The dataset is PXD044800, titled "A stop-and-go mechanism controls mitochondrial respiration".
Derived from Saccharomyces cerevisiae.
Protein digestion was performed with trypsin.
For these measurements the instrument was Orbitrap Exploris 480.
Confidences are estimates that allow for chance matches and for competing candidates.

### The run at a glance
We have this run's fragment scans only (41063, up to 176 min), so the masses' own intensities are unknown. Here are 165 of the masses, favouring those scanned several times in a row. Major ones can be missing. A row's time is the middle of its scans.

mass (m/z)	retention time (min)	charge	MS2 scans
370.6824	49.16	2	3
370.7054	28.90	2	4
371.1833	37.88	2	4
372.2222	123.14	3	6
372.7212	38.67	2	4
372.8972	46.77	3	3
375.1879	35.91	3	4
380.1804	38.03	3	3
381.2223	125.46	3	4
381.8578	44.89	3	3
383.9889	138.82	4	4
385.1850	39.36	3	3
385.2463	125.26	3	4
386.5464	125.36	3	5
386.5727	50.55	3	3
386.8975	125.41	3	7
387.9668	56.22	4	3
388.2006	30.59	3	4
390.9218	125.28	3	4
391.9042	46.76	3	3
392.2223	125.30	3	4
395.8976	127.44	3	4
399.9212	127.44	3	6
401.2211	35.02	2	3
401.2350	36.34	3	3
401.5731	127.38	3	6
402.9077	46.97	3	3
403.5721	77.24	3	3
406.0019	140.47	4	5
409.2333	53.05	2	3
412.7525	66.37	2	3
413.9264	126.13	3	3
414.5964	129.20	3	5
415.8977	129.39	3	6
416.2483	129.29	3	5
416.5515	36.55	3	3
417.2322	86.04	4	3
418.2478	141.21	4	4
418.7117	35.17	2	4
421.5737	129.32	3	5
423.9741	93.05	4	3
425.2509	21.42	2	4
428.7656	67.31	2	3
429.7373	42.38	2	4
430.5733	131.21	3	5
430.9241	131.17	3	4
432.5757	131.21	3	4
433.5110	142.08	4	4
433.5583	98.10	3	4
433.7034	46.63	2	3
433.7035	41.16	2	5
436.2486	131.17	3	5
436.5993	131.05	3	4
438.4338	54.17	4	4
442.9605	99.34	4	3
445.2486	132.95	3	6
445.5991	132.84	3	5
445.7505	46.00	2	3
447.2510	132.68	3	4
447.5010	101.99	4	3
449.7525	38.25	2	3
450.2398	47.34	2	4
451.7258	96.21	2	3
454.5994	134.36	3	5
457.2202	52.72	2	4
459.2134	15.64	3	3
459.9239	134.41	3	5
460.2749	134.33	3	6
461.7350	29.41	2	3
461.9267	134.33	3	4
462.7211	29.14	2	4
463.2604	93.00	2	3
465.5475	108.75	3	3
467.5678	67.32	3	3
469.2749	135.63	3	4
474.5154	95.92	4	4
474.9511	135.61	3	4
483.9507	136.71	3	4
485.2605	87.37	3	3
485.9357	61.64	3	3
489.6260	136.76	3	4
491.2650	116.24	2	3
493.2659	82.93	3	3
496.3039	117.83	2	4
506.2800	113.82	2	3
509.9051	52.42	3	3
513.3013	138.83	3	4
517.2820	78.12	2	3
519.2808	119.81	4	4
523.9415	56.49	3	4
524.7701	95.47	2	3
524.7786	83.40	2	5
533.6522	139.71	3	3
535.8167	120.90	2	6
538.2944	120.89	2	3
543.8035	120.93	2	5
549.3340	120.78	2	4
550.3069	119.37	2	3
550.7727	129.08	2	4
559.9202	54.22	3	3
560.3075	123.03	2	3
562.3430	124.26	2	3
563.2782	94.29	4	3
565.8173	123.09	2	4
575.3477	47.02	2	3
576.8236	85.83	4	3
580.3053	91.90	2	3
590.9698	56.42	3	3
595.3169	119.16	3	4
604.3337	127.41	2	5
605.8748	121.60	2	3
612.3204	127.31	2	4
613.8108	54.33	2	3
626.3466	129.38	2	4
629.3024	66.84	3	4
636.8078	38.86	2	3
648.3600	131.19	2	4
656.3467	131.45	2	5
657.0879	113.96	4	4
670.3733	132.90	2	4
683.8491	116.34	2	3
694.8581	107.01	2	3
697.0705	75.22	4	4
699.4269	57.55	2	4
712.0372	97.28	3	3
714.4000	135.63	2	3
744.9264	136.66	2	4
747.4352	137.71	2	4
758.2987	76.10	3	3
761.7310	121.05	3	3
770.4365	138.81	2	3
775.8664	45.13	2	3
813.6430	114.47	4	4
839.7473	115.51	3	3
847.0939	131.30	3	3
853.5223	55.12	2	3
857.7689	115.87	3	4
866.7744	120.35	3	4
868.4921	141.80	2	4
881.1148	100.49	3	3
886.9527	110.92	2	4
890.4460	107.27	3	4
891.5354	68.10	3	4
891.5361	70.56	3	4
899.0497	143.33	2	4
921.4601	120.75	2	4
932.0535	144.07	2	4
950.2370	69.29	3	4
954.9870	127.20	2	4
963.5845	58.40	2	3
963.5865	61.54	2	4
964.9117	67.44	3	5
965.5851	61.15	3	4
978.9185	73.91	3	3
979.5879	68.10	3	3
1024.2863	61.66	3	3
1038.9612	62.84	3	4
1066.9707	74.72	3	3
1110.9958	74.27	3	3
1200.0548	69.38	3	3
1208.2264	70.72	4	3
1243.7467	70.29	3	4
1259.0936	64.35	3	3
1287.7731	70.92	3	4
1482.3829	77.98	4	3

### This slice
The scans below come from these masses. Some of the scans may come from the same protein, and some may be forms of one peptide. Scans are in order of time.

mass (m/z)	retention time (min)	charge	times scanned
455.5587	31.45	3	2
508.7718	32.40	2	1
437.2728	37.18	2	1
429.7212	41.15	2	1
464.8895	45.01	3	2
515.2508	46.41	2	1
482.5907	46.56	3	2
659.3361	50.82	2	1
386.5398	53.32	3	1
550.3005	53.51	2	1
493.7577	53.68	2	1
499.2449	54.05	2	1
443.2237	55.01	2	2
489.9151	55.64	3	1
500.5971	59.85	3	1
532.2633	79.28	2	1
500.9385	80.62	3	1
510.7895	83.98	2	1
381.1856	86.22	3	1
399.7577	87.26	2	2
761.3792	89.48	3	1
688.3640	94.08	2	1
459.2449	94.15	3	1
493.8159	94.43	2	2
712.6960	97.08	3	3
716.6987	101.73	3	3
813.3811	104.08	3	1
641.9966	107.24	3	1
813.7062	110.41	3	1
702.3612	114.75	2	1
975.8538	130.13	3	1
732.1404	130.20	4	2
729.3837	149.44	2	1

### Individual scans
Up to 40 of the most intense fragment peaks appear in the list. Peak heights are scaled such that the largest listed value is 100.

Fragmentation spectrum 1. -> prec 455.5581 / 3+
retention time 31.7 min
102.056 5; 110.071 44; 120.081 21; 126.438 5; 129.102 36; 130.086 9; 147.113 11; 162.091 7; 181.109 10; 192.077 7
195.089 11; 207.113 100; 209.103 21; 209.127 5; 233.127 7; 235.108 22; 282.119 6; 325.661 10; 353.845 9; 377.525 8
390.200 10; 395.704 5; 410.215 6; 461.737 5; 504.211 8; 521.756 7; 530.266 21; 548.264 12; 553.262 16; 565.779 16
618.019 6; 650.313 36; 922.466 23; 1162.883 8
Marked peaks:
147.11  y1 +K
390.20  y3 +NE
553.26  y4 +Y
650.31  y5 +P
325.66  y5++
922.47  y8 +GSK
461.74  y8++
530.27  y9++ +H
353.85  y9+++
565.78  y10++ +A
377.53  y10+++
235.11  b2 +SF
129.10  y1-H2O
130.09  y1-NH3
521.76  y9-NH3++
207.11  a2
181.11  AH-CO internal
195.09  HG internal
209.10  AH internal
282.12  HGS internal
410.22  HGSK internal
504.21  PYNE internal
102.06  immonium E
110.07  immonium H
120.08  immonium F
Best match: SFAHGSKPYNEK, 99%
Source protein: Large ribosomal subunit protein mL57 (MRPL15, P36523)

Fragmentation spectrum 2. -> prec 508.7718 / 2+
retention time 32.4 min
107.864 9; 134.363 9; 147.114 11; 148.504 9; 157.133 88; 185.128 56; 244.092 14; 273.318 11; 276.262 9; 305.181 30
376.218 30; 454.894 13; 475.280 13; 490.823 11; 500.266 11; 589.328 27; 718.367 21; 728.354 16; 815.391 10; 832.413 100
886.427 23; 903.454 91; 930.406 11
Marked peaks:
147.11  y1 +K
305.18  y3 +SA
376.22  y4 +A
475.28  y5 +V
589.33  y6 +N
718.37  y7 +E
832.41  y8 +N
903.45  y9 +A
185.13  b2 +IA
815.39  y8-NH3
886.43  y9-NH3
157.13  a2
500.27  precursor-NH3++
244.09  NE internal
Best match: IANENVASAK, 99%
Source protein: Large ribosomal subunit protein mL57 (MRPL15, P36523)

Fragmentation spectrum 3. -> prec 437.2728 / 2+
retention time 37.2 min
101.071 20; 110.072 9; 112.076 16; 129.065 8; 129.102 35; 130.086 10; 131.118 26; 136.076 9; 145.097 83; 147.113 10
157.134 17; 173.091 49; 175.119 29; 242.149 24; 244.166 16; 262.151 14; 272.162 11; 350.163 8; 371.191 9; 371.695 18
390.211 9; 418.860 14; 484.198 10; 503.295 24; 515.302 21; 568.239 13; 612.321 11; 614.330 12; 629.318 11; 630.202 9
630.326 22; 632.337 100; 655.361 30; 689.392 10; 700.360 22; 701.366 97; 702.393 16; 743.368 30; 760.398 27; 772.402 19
Marked peaks: nothing assigned
Best match: no reliable match
Seems to contain ions of: LQEIQSR [z=2] - y1 175.12, b2 242.15, y2 262.15, b3 371.19, y3 390.21, y4 503.30, y5 632.34, y6 760.40

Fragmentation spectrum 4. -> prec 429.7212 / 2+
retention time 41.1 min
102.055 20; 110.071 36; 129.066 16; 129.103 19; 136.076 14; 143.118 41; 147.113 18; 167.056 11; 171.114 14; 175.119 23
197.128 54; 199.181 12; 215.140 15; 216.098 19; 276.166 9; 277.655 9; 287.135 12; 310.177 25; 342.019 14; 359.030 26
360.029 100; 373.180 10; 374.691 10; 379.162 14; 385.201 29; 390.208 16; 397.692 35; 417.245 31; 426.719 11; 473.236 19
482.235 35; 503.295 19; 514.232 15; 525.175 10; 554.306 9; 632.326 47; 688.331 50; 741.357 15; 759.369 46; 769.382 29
Marked peaks:
147.11  y1 +K
310.18  y2 +Y
473.24  y3 +Y
688.33  y5 +TN
759.37  y6 +A
171.11  b2 +VA
129.10  y1-H2O
741.36  y6-H2O
143.12  a2
287.14  ATN internal
379.16  TNY internal
136.08  immonium Y
Best match: VATNYYK, 98%
Source protein: Ribosome assembly protein RSM22, mitochondrial (RSM22, P36056)

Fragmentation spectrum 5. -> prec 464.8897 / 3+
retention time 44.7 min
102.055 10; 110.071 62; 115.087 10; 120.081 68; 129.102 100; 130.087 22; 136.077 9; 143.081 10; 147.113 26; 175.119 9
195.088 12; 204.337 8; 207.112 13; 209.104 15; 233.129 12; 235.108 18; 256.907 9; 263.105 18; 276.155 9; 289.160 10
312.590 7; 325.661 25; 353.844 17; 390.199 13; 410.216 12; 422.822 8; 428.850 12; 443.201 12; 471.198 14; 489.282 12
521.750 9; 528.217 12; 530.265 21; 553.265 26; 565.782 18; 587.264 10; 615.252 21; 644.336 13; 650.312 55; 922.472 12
Relative to scan 1, the neutral mass is about 27.99 Da heavier. Recurring here: that scan's y3, y4, y5, y5++, y8, y9++, y9+++ and y10++. Shifted by that mass: that scan's b2 to 263.11.
Marked peaks:
147.11  y1 +K
276.16  y2 +E
390.20  y3 +N
553.27  y4 +Y
650.31  y5 +P
325.66  y5++
922.47  y8 +GSK
530.27  y9++ +H
353.84  y9+++
565.78  y10++ +A
263.11  b2 +(fo)-SF
471.20  b4 +AH
528.22  b5 +G
615.25  b6 +S
129.10  y1-H2O
130.09  y1-NH3
521.75  y9-NH3++
235.11  a2
443.20  a4
195.09  HG internal
209.10  AH internal
410.22  HGSK internal
102.06  immonium E
110.07  immonium H
120.08  immonium F
136.08  immonium Y
Best match: (fo)-SFAHGSKPYNEK, 85%
Source protein: Large ribosomal subunit protein mL57 (MRPL15, P36523)

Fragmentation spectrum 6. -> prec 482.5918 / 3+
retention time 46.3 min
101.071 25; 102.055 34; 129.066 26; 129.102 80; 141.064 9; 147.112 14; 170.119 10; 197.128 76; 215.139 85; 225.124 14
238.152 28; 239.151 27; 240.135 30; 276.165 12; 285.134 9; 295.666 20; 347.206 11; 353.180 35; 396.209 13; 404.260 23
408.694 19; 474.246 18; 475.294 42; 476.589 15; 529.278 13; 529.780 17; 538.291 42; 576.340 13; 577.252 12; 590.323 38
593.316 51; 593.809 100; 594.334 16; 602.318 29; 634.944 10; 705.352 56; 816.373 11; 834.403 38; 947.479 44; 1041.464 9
Marked peaks:
147.11  y1 +K
404.26  y3 +TR
475.29  y4 +A
238.15  y4++
590.32  y5 +D
295.67  y5++
705.35  y6 +D
353.18  y6++
834.40  y7 +E
947.48  y8 +L
474.25  y8++
538.29  y9++ +K
602.32  y10++ +Q
129.10  y1-H2O
816.37  y7-H2O
408.69  y7-H2O++
529.28  y9-H2O++
529.78  y9-NH3++
593.32  y10-H2O++
593.81  y10-NH3++
225.12  b2-H2O
102.06  a1
215.14  a2
476.59  precursor-H2O+++
101.07  immonium Q
Best match: EIQKLEDDATRK, 99%
Source protein: Large ribosomal subunit protein mL50 (MRPL13, Q02204)

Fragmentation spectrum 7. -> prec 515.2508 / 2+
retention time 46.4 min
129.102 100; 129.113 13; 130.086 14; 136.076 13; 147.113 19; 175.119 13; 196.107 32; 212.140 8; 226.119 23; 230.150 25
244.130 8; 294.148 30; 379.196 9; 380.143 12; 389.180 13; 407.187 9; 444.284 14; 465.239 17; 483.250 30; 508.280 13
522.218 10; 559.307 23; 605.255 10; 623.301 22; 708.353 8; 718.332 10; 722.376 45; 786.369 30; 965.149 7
Marked peaks:
147.11  y1 +K
294.15  y2 +M(ox)
508.28  y4 +TI
623.30  y5 +D
786.37  y6 +Y
244.13  b2 +(fo)-SK
407.19  b3 +Y
522.22  b4 +D
129.10  y1-H2O
130.09  y1-NH3
230.15  y2-CH4SO
444.28  y4-CH4SO
559.31  y5-CH4SO
722.38  y6-CH4SO
226.12  b2-H2O
389.18  b3-H2O
605.26  b5-H2O
718.33  b6-H2O
379.20  a3
483.25  precursor-CH4SO++
380.14  YDT internal
136.08  immonium Y
Best match: (fo)-SKYDTIM(ox)K, 90%
Source protein: Large ribosomal subunit protein mL50 (MRPL13, Q02204)

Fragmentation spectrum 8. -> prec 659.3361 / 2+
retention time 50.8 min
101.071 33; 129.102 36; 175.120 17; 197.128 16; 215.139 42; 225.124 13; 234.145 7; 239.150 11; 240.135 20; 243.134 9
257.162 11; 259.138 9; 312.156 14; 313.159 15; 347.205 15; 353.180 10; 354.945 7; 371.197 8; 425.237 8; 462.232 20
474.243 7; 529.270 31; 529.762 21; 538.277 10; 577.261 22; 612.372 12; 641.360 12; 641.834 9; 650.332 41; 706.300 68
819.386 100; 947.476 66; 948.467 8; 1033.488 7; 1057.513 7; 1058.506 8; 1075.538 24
Relative to scan 6, this peptide measures about 128.10 Da lighter. Moved by the same mass: that scan's y4 to 347.21 (y3 here), y5 to 462.23 (y4 here), y6 to 577.26 (y5 here), y7 to 706.30 (y6 here), y8 to 819.39 (y7 here).
Marked peaks:
175.12  y1 +R
347.21  y3 +AT
462.23  y4 +D
577.26  y5 +D
706.30  y6 +E
819.39  y7 +L
947.48  y8 +K
474.24  y8++
1075.54  y9 +Q
538.28  y9++
243.13  b2 +EI
371.20  b3 +Q
612.37  b5 +KL
259.14  y2-NH3
1058.51  y9-NH3
529.27  y9-H2O++
529.76  y9-NH3++
225.12  b2-H2O
353.18  b3-H2O
215.14  a2
650.33  precursor-H2O++
257.16  QK internal
101.07  immonium Q
Best match: EIQKLEDDATR, 99%
Source protein: Large ribosomal subunit protein mL50 (MRPL13, Q02204)

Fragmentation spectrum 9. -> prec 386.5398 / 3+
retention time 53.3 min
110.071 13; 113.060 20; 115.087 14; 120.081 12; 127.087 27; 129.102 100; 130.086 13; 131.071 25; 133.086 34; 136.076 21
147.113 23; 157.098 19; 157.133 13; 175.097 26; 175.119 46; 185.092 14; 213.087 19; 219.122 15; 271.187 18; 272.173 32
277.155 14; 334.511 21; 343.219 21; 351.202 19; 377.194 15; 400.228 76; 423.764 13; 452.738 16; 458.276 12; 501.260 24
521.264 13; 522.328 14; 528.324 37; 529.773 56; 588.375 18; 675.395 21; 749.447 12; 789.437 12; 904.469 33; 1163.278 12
Marked peaks:
175.12  y1 +R
400.23  y3 +PQ
528.32  y4 +K
675.40  y5 +F
789.44  y6 +N
904.47  y7 +D
452.74  y7++
501.26  y8++ +P
334.51  y8+++
529.77  y9++ +G
157.10  b2 +VG
521.26  y9-NH3++
129.10  a2
185.09  PD-CO internal
213.09  PD internal
120.08  immonium F
Best match: VGPDNFKPQR, 99%
Source protein: Ribosome assembly protein RSM22, mitochondrial (RSM22, P36056)

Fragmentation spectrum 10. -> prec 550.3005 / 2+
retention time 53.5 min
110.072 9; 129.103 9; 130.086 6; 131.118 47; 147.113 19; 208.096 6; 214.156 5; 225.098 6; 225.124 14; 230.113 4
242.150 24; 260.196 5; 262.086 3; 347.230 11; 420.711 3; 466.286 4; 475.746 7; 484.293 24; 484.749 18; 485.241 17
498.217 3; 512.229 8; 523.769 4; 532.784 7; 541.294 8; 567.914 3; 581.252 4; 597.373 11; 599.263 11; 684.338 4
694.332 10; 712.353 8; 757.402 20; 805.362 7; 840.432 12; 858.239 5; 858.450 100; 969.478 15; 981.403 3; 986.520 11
Marked peaks:
147.11  y1 +K
260.20  y2 +L
347.23  y3 +S
484.29  y4 +H
597.37  y5 +I
757.40  y6 +C(cam)
858.45  y7 +T
986.52  y8 +Q
242.15  b2 +LQ
420.71  b7++
129.10  y1-H2O
130.09  y1-NH3
466.29  y4-H2O
840.43  y7-H2O
969.48  y8-NH3
484.75  y8-H2O++
485.24  y8-NH3++
225.12  b2-NH3
214.16  a2
541.29  precursor-H2O++
225.10  HS internal
230.11  QT internal
262.09  TC(cam) internal
498.22  C(cam)IHS internal
512.23  TC(cam)IH internal
110.07  immonium H
Best match: LQTC(cam)IHSLK, 99%
Source protein: Large ribosomal subunit protein mL57 (MRPL15, P36523)

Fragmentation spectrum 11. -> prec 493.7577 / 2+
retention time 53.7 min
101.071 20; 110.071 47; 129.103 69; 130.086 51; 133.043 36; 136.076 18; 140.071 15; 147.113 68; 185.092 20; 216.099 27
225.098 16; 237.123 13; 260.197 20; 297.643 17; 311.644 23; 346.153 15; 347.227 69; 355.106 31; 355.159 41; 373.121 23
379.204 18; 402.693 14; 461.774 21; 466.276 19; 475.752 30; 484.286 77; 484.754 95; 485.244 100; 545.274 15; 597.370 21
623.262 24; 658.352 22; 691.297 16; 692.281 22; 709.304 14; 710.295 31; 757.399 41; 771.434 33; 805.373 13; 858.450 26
Relative to scan 10, the neutral mass is about 113.09 Da lighter. The peaks in common include scan 10's y1, y2, y3, y4, y5, y6 and y7.
Marked peaks:
147.11  y1 +K
260.20  y2 +L
347.23  y3 +S
484.29  y4 +H
597.37  y5 +I
757.40  y6 +C(cam)
379.20  y6++
858.45  y7 +T
129.10  y1-H2O
130.09  y1-NH3
466.28  y4-H2O
373.12  b3-NH3
623.26  b5-NH3
311.64  b5-H2O++
709.30  b6-H2O
710.30  b6-NH3
355.16  b6-H2O++
101.07  a1
484.75  precursor-H2O++
485.24  precursor-NH3++
225.10  HS internal
110.07  immonium H
133.04  immonium C(cam)
Best match: QTC(cam)IHSLK, 99%
Source protein: Large ribosomal subunit protein mL57 (MRPL15, P36523)

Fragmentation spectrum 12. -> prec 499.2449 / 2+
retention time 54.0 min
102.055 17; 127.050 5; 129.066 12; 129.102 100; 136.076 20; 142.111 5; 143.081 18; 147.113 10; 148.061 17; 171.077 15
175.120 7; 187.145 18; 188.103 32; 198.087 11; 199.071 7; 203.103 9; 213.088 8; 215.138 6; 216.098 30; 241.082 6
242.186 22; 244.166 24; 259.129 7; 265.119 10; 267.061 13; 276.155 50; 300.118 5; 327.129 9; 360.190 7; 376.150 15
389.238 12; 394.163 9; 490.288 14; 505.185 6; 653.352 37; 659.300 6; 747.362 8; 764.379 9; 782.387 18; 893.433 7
Marked peaks:
148.06  y1 +E
276.16  y2 +K
389.24  y3 +L
490.29  y4 +T
653.35  y5 +Y
782.39  y6 +E
216.10  b2 +NT
259.13  y2-NH3
764.38  y6-H2O
198.09  b2-H2O
199.07  b2-NH3
327.13  b3-H2O
188.10  a2
187.15  TL-CO internal
215.14  TL internal
242.19  LK internal
265.12  YT internal
376.15  TEY-H2O internal
394.16  TEY internal
102.06  immonium E
136.08  immonium Y
Best match: NTEYTLKE, 99%
Source protein: MIOREX complex component 9 (MRX9, Q07349)

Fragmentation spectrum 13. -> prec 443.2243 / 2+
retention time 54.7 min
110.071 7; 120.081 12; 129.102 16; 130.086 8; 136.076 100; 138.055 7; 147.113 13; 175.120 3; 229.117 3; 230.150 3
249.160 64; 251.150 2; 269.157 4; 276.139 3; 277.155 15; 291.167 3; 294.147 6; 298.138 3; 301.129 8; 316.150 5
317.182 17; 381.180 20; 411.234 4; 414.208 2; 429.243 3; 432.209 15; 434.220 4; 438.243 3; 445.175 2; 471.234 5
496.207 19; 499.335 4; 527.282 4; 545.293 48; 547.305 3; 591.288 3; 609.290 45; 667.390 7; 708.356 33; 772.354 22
Marked peaks:
147.11  y1 +K
294.15  y2 +M(ox)
381.18  y3 +S
496.21  y4 +D
609.29  y5 +L
772.35  y6 +Y
277.16  b2 +LY
129.10  y1-H2O
130.09  y1-NH3
230.15  y2-CH4SO
276.14  y2-H2O
317.18  y3-CH4SO
432.21  y4-CH4SO
545.29  y5-CH4SO
708.36  y6-CH4SO
249.16  a2
434.22  precursor-H2O++
229.12  LD internal
298.14  LDS-H2O internal
316.15  LDS internal
136.08  immonium Y
Best match: LYLDSM(ox)K, 99%
Source protein: MIOREX complex component 9 (MRX9, Q07349)

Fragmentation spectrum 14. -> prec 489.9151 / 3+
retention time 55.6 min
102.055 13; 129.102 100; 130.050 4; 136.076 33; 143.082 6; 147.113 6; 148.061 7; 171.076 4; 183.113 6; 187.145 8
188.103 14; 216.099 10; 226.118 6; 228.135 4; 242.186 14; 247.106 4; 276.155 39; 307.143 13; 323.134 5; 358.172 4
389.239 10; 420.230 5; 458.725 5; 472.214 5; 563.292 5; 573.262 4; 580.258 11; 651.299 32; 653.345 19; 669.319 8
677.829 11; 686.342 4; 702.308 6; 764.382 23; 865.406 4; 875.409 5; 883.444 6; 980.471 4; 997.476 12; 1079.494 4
Relative to scan 12, the neutral mass is about 470.25 Da heavier. Shared peaks include that scan's y1, y2, y3 and y5. Shifted by that mass: that scan's b2 to 686.34 (b6 here).
Marked peaks:
148.06  y1 +E
276.16  y2 +K
389.24  y3 +L
653.35  y5 +YT
883.44  y7 +TE
997.48  y8 +N
563.29  y9++ +K
677.83  y11++ +ND
228.14  b2 +IN
686.34  b6
1079.49  b9 +EYT
130.05  y1-H2O
764.38  y6-H2O
980.47  y8-NH3
669.32  b6-NH3
358.17  NDK internal
472.21  NDKN internal
102.06  immonium E
136.08  immonium Y
Best match: INDKNTEYTLKE, 99%
Source protein: MIOREX complex component 9 (MRX9, Q07349)

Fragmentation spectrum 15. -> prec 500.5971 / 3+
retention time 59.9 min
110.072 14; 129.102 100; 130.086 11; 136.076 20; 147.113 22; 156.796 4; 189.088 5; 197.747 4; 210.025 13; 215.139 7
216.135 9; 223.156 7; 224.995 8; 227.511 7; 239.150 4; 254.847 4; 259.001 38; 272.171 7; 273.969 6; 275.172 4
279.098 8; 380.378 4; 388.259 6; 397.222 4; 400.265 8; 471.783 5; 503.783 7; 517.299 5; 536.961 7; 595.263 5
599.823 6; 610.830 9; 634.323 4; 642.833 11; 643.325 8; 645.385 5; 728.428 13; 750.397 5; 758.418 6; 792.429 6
Marked peaks:
147.11  y1 +K
275.17  y2 +Q
388.26  y3 +I
517.30  y4 +E
645.39  y5 +K
792.43  y6 +M(ox)
503.78  y8++ +TI
642.83  y10++ +YD
216.14  b2 +SK
595.26  b5 +YDT
129.10  y1-H2O
130.09  y1-NH3
728.43  y6-CH4SO
471.78  y8-CH4SO++
610.83  y10-CH4SO++
634.32  y10-NH3++
750.40  precursor++
136.08  immonium Y
Best match: SKYDTIM(ox)KEIQK, 99%
Source protein: Large ribosomal subunit protein mL50 (MRPL13, Q02204)

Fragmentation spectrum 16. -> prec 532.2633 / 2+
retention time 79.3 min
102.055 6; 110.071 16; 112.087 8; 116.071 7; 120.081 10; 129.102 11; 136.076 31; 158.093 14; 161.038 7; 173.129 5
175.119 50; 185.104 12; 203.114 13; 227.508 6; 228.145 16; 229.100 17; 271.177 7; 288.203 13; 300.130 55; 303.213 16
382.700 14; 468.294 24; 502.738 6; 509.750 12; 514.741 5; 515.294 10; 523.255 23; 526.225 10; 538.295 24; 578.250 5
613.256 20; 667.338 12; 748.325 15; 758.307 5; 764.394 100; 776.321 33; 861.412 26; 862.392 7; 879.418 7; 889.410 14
Marked peaks:
175.12  y1 +R
288.20  y2 +L
538.30  y4 +SY
667.34  y5 +E
764.39  y6 +P
382.70  y6++
879.42  y7 +D
185.10  b1 +(fo)-R
300.13  b2 +D
526.23  b4 +PE
613.26  b5 +S
776.32  b6 +Y
889.41  b7 +L
158.09  y1-NH3
271.18  y2-NH3
861.41  y7-H2O
862.39  y7-NH3
758.31  b6-H2O
748.33  a6
523.26  precursor-H2O++
102.06  immonium E
112.09  immonium R-NH3
136.08  immonium Y
Best match: (fo)-RDPESYLR, 90%
Source protein: Large ribosomal subunit protein mL57 (MRPL15, P36523)

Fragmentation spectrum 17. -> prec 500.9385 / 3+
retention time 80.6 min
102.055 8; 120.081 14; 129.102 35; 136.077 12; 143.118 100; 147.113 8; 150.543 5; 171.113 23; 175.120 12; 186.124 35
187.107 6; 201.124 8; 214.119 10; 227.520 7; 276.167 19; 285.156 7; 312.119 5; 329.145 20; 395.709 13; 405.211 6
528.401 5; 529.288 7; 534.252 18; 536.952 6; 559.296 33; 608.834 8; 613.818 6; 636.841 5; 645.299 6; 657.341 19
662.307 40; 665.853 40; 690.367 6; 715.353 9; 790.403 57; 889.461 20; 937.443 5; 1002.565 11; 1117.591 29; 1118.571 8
Marked peaks:
175.12  y1 +R
276.17  y2 +T
405.21  y3 +E
534.25  y4 +E
662.31  y5 +Q
790.40  y6 +K
395.71  y6++
889.46  y7 +V
1002.57  y8 +L
1117.59  y9 +D
559.30  y9++
608.83  y10++ +V
665.85  y11++ +N
171.11  b2 +GL
285.16  b3 +N
657.34  y11-NH3++
143.12  a2
186.12  NV-CO internal
214.12  NV internal
329.15  NVD internal
102.06  immonium E
Best match: GLNVDLVKQEETR, 99%
Source protein: MIOREX complex component 9 (MRX9, Q07349)

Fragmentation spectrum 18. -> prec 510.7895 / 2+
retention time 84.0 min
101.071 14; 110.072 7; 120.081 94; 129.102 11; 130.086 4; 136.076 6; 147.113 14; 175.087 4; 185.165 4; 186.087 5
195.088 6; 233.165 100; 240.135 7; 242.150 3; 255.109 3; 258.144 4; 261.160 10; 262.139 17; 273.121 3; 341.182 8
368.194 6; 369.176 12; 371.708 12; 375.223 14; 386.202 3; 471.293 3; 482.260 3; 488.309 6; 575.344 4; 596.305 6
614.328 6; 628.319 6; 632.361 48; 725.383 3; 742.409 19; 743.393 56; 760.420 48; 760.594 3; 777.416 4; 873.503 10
Marked peaks:
147.11  y1 +K
262.14  y2 +D
375.22  y3 +L
488.31  y4 +L
575.34  y5 +S
632.36  y6 +G
760.42  y7 +Q
873.50  y8 +I
261.16  b2 +FI
129.10  y1-H2O
130.09  y1-NH3
743.39  y7-NH3
371.71  y7-H2O++
742.41  b7-NH3
233.17  a2
186.09  QG internal
240.14  GSL-H2O internal
242.15  IQ internal
255.11  QGS-H2O internal
258.14  GSL internal
273.12  QGS internal
386.20  IQGS internal
101.07  immonium Q
120.08  immonium F
Best match: FIQGSLLDK, 99%
Source protein: Large ribosomal subunit protein mL57 (MRPL15, P36523)

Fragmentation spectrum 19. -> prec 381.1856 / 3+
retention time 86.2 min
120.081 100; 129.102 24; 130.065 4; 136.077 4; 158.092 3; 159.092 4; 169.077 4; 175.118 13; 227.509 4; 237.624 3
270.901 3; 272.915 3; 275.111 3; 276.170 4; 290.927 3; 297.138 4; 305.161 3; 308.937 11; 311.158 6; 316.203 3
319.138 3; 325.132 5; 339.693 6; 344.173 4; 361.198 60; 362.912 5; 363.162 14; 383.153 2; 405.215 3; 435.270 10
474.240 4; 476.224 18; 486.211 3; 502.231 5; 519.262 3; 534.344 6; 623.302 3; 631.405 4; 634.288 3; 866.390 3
Marked peaks:
175.12  y1 +R
361.20  y2 +W
476.22  y3 +D
623.30  y4 +F
866.39  y6 +EN
276.17  b2 +FK
405.22  b3 +E
519.26  b4 +N
158.09  y1-NH3
344.17  y2-NH3
502.23  b4-NH3
120.08  immonium F
159.09  immonium W
Best match: FKENFDWR, 99%
Source protein: Mitochondrial import inner membrane translocase subunit TIM54 (TIM54, P47045)

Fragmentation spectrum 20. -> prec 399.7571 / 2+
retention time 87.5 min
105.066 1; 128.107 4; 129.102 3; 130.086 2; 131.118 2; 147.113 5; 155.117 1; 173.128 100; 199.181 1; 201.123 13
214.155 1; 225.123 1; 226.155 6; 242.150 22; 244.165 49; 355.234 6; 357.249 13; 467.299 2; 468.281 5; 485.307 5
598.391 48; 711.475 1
Marked peaks:
147.11  y1 +K
244.17  y2 +P
357.25  y3 +L
485.31  y4 +Q
598.39  y5 +L
711.48  y6 +I
201.12  b2 +SI
129.10  y1-H2O
130.09  y1-NH3
226.16  y2-H2O
467.30  y4-H2O
468.28  y4-NH3
173.13  a2
214.16  LQ-CO internal
242.15  LQ internal
355.23  ILQ internal
Best match: SILQLPK, 99%
Source protein: Large ribosomal subunit protein mL57 (MRPL15, P36523)

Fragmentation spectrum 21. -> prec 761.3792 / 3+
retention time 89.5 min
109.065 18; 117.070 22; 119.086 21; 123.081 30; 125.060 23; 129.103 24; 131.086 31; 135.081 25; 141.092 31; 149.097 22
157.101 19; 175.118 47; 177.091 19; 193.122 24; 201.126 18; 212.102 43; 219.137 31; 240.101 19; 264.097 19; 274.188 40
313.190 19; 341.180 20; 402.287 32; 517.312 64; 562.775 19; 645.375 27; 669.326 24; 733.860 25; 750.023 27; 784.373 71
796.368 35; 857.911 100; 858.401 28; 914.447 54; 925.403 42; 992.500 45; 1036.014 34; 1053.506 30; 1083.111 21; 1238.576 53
Marked peaks:
175.12  y1 +R
274.19  y2 +V
402.29  y3 +K
517.31  y4 +D
645.38  y5 +Q
796.37  y6 +C(triox)
925.40  y7 +E
1053.51  y8 +K
562.78  y9++ +A
1238.58  y10 +N
669.33  y11++ +V
733.86  y12++ +E
784.37  y13++ +T
857.91  y14++ +F
914.45  y15++ +L
992.50  y17++ +GV
1036.01  y18++ +S
212.10  b2 +NP
Best match: NPSGVLFTEVNAKEC(triox)QDKVR, 90%
Source protein: Large ribosomal subunit protein mL57 (MRPL15, P36523)

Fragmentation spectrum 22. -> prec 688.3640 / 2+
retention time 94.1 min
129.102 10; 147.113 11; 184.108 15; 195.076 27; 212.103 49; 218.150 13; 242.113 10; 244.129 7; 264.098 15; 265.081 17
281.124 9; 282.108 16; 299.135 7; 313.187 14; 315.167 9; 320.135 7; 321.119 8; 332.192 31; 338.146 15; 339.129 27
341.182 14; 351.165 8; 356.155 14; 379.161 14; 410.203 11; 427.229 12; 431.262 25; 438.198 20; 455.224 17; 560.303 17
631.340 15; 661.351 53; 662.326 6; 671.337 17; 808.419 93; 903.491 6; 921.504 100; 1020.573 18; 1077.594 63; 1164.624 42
Marked peaks:
147.11  y1 +K
218.15  y2 +A
332.19  y3 +N
431.26  y4 +V
560.30  y5 +E
661.35  y6 +T
808.42  y7 +F
921.50  y8 +L
1020.57  y9 +V
1077.59  y10 +G
1164.62  y11 +S
631.34  y12++ +P
212.10  b2 +NP
299.14  b3 +S
356.16  b4 +G
455.22  b5 +V
129.10  y1-H2O
315.17  y3-NH3
903.49  y8-H2O
195.08  b2-NH3
281.12  b3-H2O
282.11  b3-NH3
338.15  b4-H2O
339.13  b4-NH3
438.20  b5-NH3
184.11  a2
427.23  a5
242.11  PSG internal
244.13  SGV internal
341.18  PSGV internal
Best match: NPSGVLFTEVNAK, 99%
Source protein: Large ribosomal subunit protein mL57 (MRPL15, P36523)

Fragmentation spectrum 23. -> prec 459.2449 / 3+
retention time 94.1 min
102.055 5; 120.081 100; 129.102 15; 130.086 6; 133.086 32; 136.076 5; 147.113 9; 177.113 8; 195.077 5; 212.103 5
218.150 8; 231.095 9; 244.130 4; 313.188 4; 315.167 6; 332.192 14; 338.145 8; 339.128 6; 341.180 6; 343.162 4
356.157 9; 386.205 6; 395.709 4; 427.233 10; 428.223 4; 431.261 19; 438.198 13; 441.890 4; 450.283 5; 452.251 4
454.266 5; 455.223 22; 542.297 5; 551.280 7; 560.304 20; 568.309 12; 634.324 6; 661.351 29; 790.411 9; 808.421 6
The same neutral mass as scan 22, at another charge and at about the same time. Shared peaks include scan 22's b5, y1, y2, y3, y4, y5, y6 and y7.
Marked peaks:
147.11  y1 +K
218.15  y2 +A
332.19  y3 +N
431.26  y4 +V
560.30  y5 +E
661.35  y6 +T
808.42  y7 +F
212.10  b2 +NP
356.16  b4 +SG
455.22  b5 +V
568.31  b6 +L
129.10  y1-H2O
130.09  y1-NH3
315.17  y3-NH3
542.30  y5-H2O
790.41  y7-H2O
395.71  y7-H2O++
452.25  y8-H2O++
195.08  b2-NH3
338.15  b4-H2O
339.13  b4-NH3
438.20  b5-NH3
551.28  b6-NH3
427.23  a5
244.13  SGV internal
341.18  PSGV internal
343.16  EVN internal
454.27  PSGVL internal
102.06  immonium E
120.08  immonium F
Best match: NPSGVLFTEVNAK, 99%
Source protein: Large ribosomal subunit protein mL57 (MRPL15, P36523)

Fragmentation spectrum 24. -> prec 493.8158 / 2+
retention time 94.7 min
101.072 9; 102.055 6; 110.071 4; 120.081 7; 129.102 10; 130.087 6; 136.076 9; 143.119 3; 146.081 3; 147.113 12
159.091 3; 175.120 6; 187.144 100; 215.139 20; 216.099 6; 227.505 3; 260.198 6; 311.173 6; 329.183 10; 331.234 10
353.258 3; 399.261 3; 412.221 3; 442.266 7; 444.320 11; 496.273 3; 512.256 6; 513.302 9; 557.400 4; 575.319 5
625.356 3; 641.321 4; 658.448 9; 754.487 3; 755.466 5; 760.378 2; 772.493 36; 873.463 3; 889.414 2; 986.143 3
Marked peaks:
147.11  y1 +K
260.20  y2 +I
331.23  y3 +A
444.32  y4 +I
557.40  y5 +I
658.45  y6 +T
772.49  y7 +N
215.14  b2 +TL
329.18  b3 +N
129.10  y1-H2O
130.09  y1-NH3
754.49  y7-H2O
755.47  y7-NH3
311.17  b3-H2O
412.22  b4-H2O
187.14  a2
216.10  NT internal
399.26  TIIA internal
442.27  LNTI internal
Best match: TLNTIIAIK, 99%
Source protein: MIOREX complex component 9 (MRX9, Q07349)

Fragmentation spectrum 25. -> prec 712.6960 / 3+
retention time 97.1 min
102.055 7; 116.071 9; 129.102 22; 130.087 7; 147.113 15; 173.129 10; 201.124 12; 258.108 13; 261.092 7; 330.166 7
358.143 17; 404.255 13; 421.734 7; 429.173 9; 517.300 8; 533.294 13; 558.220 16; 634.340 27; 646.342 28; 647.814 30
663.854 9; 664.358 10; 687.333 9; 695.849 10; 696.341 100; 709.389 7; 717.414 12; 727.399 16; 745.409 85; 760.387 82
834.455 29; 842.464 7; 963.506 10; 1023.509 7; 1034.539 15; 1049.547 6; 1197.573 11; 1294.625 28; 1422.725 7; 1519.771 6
Marked peaks:
147.11  y1 +K
745.41  y7
1294.63  y11
647.81  y11++
1422.73  y12 +K
1519.77  y13 +P
760.39  y13++
842.46  b8
421.73  b8++
696.34  b12++
129.10  y1-H2O
130.09  y1-NH3
727.40  y7-H2O
687.33  b12-H2O++
102.06  immonium E
Best match: MSAQKAPKW(ox)YPSEDVAALK, 35%
Source protein: Large ribosomal subunit protein eL6A (RPL6A, Q02326), if the peptide is right

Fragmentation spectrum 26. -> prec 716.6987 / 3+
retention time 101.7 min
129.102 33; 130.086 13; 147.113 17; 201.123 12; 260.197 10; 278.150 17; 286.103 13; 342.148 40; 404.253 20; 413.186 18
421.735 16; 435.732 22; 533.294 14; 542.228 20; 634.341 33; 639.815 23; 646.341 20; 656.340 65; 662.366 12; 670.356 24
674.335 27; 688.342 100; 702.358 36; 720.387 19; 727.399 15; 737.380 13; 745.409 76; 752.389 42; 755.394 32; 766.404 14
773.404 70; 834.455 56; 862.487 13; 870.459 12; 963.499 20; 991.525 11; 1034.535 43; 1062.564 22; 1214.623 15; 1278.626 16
Marked peaks:
147.11  y1 +K
260.20  y2 +L
745.41  y7
1278.63  y11
639.82  y11++
752.39  y13++ +PK
870.46  b8
435.73  b8++
129.10  y1-H2O
130.09  y1-NH3
727.40  y7-H2O
Best match: (fo)-MSAQKAPKWYPSEDVAALK, 25%; alternatively MSAQKAPK(fo)WYPSEDVAALK, 5%; alternatively MSAQK(fo)APKWYPSEDVAALK, 5%
Source protein: Large ribosomal subunit protein eL6A (RPL6A, Q02326), if the peptide is right

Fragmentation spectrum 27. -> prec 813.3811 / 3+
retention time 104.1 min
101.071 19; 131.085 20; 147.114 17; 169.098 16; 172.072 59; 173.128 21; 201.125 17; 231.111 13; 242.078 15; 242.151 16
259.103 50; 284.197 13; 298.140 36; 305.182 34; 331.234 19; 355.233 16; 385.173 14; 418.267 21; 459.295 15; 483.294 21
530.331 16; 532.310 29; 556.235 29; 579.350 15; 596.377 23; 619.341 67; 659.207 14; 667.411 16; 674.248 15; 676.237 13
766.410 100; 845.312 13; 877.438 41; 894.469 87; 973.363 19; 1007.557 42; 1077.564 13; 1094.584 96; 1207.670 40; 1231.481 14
Marked peaks:
147.11  y1 +K
305.18  y3 +GT
418.27  y4 +L
532.31  y5 +N
619.34  y6 +S
766.41  y7 +F
894.47  y8 +Q
1007.56  y9 +L
1094.58  y10 +S
1207.67  y11 +L
172.07  b2 +NG
259.10  b3 +S
556.24  b6 +PAE
201.13  y4-NH3++
877.44  y8-NH3
1077.56  y10-NH3
242.08  b3-NH3
231.11  a3
169.10  PA internal
242.15  QL internal
298.14  PAE internal
385.17  SPAE internal
674.25  PAESC(cam)E internal
101.07  immonium Q
Best match: NGSPAESC(cam)ENGQLSLQFSNLGTK, 99%
Source protein: Large ribosomal subunit protein mL57 (MRPL15, P36523)

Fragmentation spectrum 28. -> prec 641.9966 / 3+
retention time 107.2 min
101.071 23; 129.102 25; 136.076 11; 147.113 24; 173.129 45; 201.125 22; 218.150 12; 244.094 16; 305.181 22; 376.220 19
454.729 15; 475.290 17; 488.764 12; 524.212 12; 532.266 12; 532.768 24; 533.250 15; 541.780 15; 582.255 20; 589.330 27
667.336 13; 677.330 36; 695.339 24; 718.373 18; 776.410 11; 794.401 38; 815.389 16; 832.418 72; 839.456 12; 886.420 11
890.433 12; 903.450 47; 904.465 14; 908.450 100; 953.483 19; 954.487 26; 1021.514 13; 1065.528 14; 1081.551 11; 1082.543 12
Against scan 2, this peptide measures about 907.44 Da heavier. Shared peaks include that scan's y1, y3, y4, y5, y6, y7, y8 and y9.
Marked peaks:
147.11  y1 +K
218.15  y2 +A
305.18  y3 +S
376.22  y4 +A
475.29  y5 +V
589.33  y6 +N
718.37  y7 +E
832.42  y8 +N
903.45  y9 +A
582.26  b5
695.34  b6 +L
794.40  b7 +V
908.45  b8 +N
454.73  b8++
129.10  y1-H2O
201.13  y2-NH3
815.39  y8-NH3
886.42  y9-NH3
677.33  b6-H2O
890.43  b8-H2O
244.09  NE internal
Best match: EDLHSLVNIANENVASAK, 99%
Source protein: Large ribosomal subunit protein mL57 (MRPL15, P36523)

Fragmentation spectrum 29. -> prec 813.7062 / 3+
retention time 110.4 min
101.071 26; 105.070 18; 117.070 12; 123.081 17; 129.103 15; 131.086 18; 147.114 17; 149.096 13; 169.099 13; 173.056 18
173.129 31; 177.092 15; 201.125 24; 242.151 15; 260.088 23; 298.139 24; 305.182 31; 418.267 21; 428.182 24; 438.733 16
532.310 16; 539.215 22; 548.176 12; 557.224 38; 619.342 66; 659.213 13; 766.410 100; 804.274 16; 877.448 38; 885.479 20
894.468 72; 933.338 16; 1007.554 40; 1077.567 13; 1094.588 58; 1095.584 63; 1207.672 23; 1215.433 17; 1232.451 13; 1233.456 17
Relative to scan 27, the neutral mass is about 0.98 Da heavier. Shared peaks include scan 27's y4, y5, y6, y7, y8, y9, y10 and y11. Shifted by that mass: that scan's b6 to 557.22.
Marked peaks:
147.11  y1 +K
305.18  y3 +GT
418.27  y4 +L
532.31  y5 +N
619.34  y6 +S
766.41  y7 +F
894.47  y8 +Q
1007.55  y9 +L
1094.59  y10 +S
1207.67  y11 +L
173.06  b2 +N(deam)G
260.09  b3 +S
428.18  b5 +PA
557.22  b6 +E
1232.45  b12
129.10  y1-H2O
201.13  y4-NH3++
877.45  y8-NH3
438.73  y8-H2O++
1077.57  y10-NH3
539.22  b6-H2O
1215.43  b12-NH3
169.10  PA internal
242.15  QL internal
298.14  PAE internal
101.07  immonium Q
1095.58  y10 M+1
1233.46  b12 M+1
Best match: N(deam)GSPAESC(cam)ENGQLSLQFSNLGTK, 98%
Source protein: Large ribosomal subunit protein mL57 (MRPL15, P36523)

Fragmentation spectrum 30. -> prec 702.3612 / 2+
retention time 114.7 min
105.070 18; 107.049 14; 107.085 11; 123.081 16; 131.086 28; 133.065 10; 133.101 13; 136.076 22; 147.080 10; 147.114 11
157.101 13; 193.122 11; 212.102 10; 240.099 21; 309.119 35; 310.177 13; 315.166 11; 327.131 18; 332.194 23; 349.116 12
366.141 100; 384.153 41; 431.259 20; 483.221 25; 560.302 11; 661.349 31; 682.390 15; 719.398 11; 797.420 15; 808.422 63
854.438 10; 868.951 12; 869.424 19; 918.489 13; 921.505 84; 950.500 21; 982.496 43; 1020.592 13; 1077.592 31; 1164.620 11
Relative to scan 22, this peptide measures about 27.99 Da heavier. Recurring here: scan 22's y4, y5, y6, y7, y8, y9, y10 and y11. Shifted by that mass: that scan's b2 to 240.10, b3 to 327.13, b4 to 384.15, b5 to 483.22.
Marked peaks:
147.11  y1 +K
332.19  y3 +NA
431.26  y4 +V
560.30  y5 +E
661.35  y6 +T
808.42  y7 +F
921.51  y8 +L
1020.59  y9 +V
1077.59  y10 +G
1164.62  y11 +S
240.10  b2 +(fo)-NP
327.13  b3 +S
384.15  b4 +G
483.22  b5 +V
315.17  y3-NH3
309.12  b3-H2O
366.14  b4-H2O
212.10  a2
Best match: (fo)-NPSGVLFTEVNAK, 90%
Source protein: Large ribosomal subunit protein mL57 (MRPL15, P36523)

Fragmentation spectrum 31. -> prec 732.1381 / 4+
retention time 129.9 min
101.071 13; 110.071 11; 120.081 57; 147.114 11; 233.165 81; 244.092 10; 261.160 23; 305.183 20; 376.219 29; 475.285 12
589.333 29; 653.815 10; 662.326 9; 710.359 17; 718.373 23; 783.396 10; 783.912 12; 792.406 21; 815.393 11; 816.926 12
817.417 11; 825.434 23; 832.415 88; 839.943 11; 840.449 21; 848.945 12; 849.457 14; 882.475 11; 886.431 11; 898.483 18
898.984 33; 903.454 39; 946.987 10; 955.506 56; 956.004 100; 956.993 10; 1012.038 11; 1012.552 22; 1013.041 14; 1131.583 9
Relative to scan 28, this peptide measures about 1001.56 Da heavier. The peaks in common include that scan's y1, y3, y4, y5, y6, y7, y8 and y9. Moved by the same mass, divided by the ion's charge: that scan's b8++ to 955.51 (b17++ here).
Marked peaks:
147.11  y1 +K
305.18  y3 +SA
376.22  y4 +A
475.29  y5 +V
589.33  y6 +N
718.37  y7 +E
832.42  y8 +N
903.45  y9 +A
783.91  y15++
840.45  y16++ +L
261.16  b2 +FI
1131.58  b10
792.41  b14++
848.95  b15++ +L
898.48  b16++ +V
955.51  b17++ +N
1012.04  b18++ +I
815.39  y8-NH3
886.43  y9-NH3
783.40  b14-H2O++
839.94  b15-H2O++
946.99  b17-NH3++
233.17  a2
244.09  NE internal
101.07  immonium Q
110.07  immonium H
120.08  immonium F
898.98  b16++ M+1
956.00  b17++ M+1
Best match: FIQGSLLDKEDLHSLVNIANENVASAK, 99%
Source protein: Large ribosomal subunit protein mL57 (MRPL15, P36523)

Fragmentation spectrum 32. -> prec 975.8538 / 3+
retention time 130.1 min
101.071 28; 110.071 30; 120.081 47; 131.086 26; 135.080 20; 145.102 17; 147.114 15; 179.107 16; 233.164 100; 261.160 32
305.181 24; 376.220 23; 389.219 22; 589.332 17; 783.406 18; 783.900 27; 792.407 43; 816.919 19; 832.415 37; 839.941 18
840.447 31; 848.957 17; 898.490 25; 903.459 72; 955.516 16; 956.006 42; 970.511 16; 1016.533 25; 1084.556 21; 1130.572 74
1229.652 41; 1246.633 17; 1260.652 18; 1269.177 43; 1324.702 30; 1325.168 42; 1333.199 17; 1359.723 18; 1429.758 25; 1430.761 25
Same neutral mass as scan 31, at another charge and at about the same time. The peaks in common include scan 31's y1, y3, y4, y6, y8, y9, y15++ and y16++.
Marked peaks:
147.11  y1 +K
305.18  y3 +SA
376.22  y4 +A
589.33  y6 +NV
832.42  y8 +NE
903.46  y9 +A
1016.53  y10 +I
1130.57  y11 +N
1229.65  y12 +V
1429.76  y14 +SL
783.90  y15++ +H
840.45  y16++ +L
1269.18  y24++
1333.20  y25++ +Q
261.16  b2 +FI
389.22  b3 +Q
1246.63  b11
1359.72  b12 +L
792.41  b14++ +HS
848.96  b15++ +L
898.49  b16++ +V
955.52  b17++ +N
1324.70  y13-H2O
1260.65  y24-NH3++
783.41  b14-H2O++
839.94  b15-H2O++
233.16  a2
101.07  immonium Q
110.07  immonium H
120.08  immonium F
1430.76  y14 M+1
Best match: FIQGSLLDKEDLHSLVNIANENVASAK, 90%
Source protein: Large ribosomal subunit protein mL57 (MRPL15, P36523)

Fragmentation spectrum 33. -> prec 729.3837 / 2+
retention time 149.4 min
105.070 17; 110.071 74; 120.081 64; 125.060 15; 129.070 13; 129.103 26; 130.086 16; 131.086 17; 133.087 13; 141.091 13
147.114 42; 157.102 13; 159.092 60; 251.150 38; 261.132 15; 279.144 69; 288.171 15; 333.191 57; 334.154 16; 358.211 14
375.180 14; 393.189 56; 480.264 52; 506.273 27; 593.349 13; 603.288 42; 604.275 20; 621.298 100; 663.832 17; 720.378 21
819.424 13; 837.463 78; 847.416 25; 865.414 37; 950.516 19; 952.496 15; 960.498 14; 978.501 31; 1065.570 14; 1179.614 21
Marked peaks:
147.11  y1 +K
333.19  y2 +W
480.26  y3 +F
593.35  y4 +I
837.46  y6 +PF
952.50  y7 +D
1065.57  y8 +L
1179.61  y9 +N
279.14  b2 +(fo)-LH
393.19  b3 +N
506.27  b4 +L
621.30  b5 +D
865.41  b7 +PF
978.50  b8 +I
129.10  y1-H2O
130.09  y1-NH3
261.13  b2-H2O
375.18  b3-H2O
603.29  b5-H2O
604.28  b5-NH3
847.42  b7-H2O
960.50  b8-H2O
251.15  a2
720.38  precursor-H2O++
334.15  FW internal
358.21  PFI internal
110.07  immonium H
120.08  immonium F
159.09  immonium W
Best match: (fo)-LHNLDPFIFWK, 90%
Source protein: Large ribosomal subunit protein mL57 (MRPL15, P36523)

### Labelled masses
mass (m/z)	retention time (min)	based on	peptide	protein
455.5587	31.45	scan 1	SFAHGSKPYNEK	MRPL15
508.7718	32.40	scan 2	IANENVASAK	MRPL15
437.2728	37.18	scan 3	unknown	-
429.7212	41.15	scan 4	VATNYYK	RSM22
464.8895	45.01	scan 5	(fo)-SFAHGSKPYNEK	MRPL15
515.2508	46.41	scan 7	(fo)-SKYDTIM(ox)K	MRPL13
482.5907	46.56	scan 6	EIQKLEDDATRK	MRPL13
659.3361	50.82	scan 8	EIQKLEDDATR	MRPL13
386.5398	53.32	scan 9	VGPDNFKPQR	RSM22
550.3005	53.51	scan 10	LQTC(cam)IHSLK	MRPL15
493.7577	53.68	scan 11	QTC(cam)IHSLK	MRPL15
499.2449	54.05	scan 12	NTEYTLKE	MRX9
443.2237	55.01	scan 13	LYLDSM(ox)K	MRX9
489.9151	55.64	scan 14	INDKNTEYTLKE	MRX9
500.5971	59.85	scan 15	SKYDTIM(ox)KEIQK	MRPL13
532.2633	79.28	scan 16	(fo)-RDPESYLR	MRPL15
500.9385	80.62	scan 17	GLNVDLVKQEETR	MRX9
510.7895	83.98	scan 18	FIQGSLLDK	MRPL15
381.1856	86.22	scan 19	FKENFDWR	TIM54
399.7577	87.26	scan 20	SILQLPK	MRPL15
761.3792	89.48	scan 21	NPSGVLFTEVNAKEC(triox)QDKVR	MRPL15
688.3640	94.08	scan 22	NPSGVLFTEVNAK	MRPL15
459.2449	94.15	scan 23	NPSGVLFTEVNAK	MRPL15
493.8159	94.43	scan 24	TLNTIIAIK	MRX9
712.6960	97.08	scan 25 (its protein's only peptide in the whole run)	MSAQKAPKW(ox)YPSEDVAALK (only a guess)	RPL6A, if the peptide is right (rests on one peptide)
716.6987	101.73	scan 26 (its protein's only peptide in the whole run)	(fo)-MSAQKAPKWYPSEDVAALK (only a guess)	RPL6A, if the peptide is right (rests on one peptide)
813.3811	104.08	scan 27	NGSPAESC(cam)ENGQLSLQFSNLGTK	MRPL15
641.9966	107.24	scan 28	EDLHSLVNIANENVASAK	MRPL15
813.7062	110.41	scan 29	N(deam)GSPAESC(cam)ENGQLSLQFSNLGTK	MRPL15
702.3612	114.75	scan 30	(fo)-NPSGVLFTEVNAK	MRPL15
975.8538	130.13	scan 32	FIQGSLLDKEDLHSLVNIANENVASAK	MRPL15
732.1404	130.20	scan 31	FIQGSLLDKEDLHSLVNIANENVASAK	MRPL15
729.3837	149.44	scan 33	(fo)-LHNLDPFIFWK	MRPL15

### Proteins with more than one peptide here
- Scans 1, 2, 5, 10, 11, 16, 18, 20, 21, 22, 23, 27, 28, 29, 30, 31, 32 and 33: 13 peptides of Large ribosomal subunit protein mL57 (MRPL15, P36523). These scans cover residues 43-77, 95-106, 117-148, 165-175 and 215-241 of its 253 residues.
- Scans 4 and 9: 2 peptides of Ribosome assembly protein RSM22, mitochondrial (RSM22, P36056). These scans cover residues 104-110 and 154-163 of its 628 residues.
- Scans 6, 7, 8 and 15: 4 peptides of Large ribosomal subunit protein mL50 (MRPL13, Q02204). These scans cover residues 237-256 of its 264 residues.
- Scans 12, 13, 14, 17 and 24: 5 peptides of MIOREX complex component 9 (MRX9, Q07349). These scans cover residues 228-240, 307-313, 371-379 and 409-420 of its 420 residues.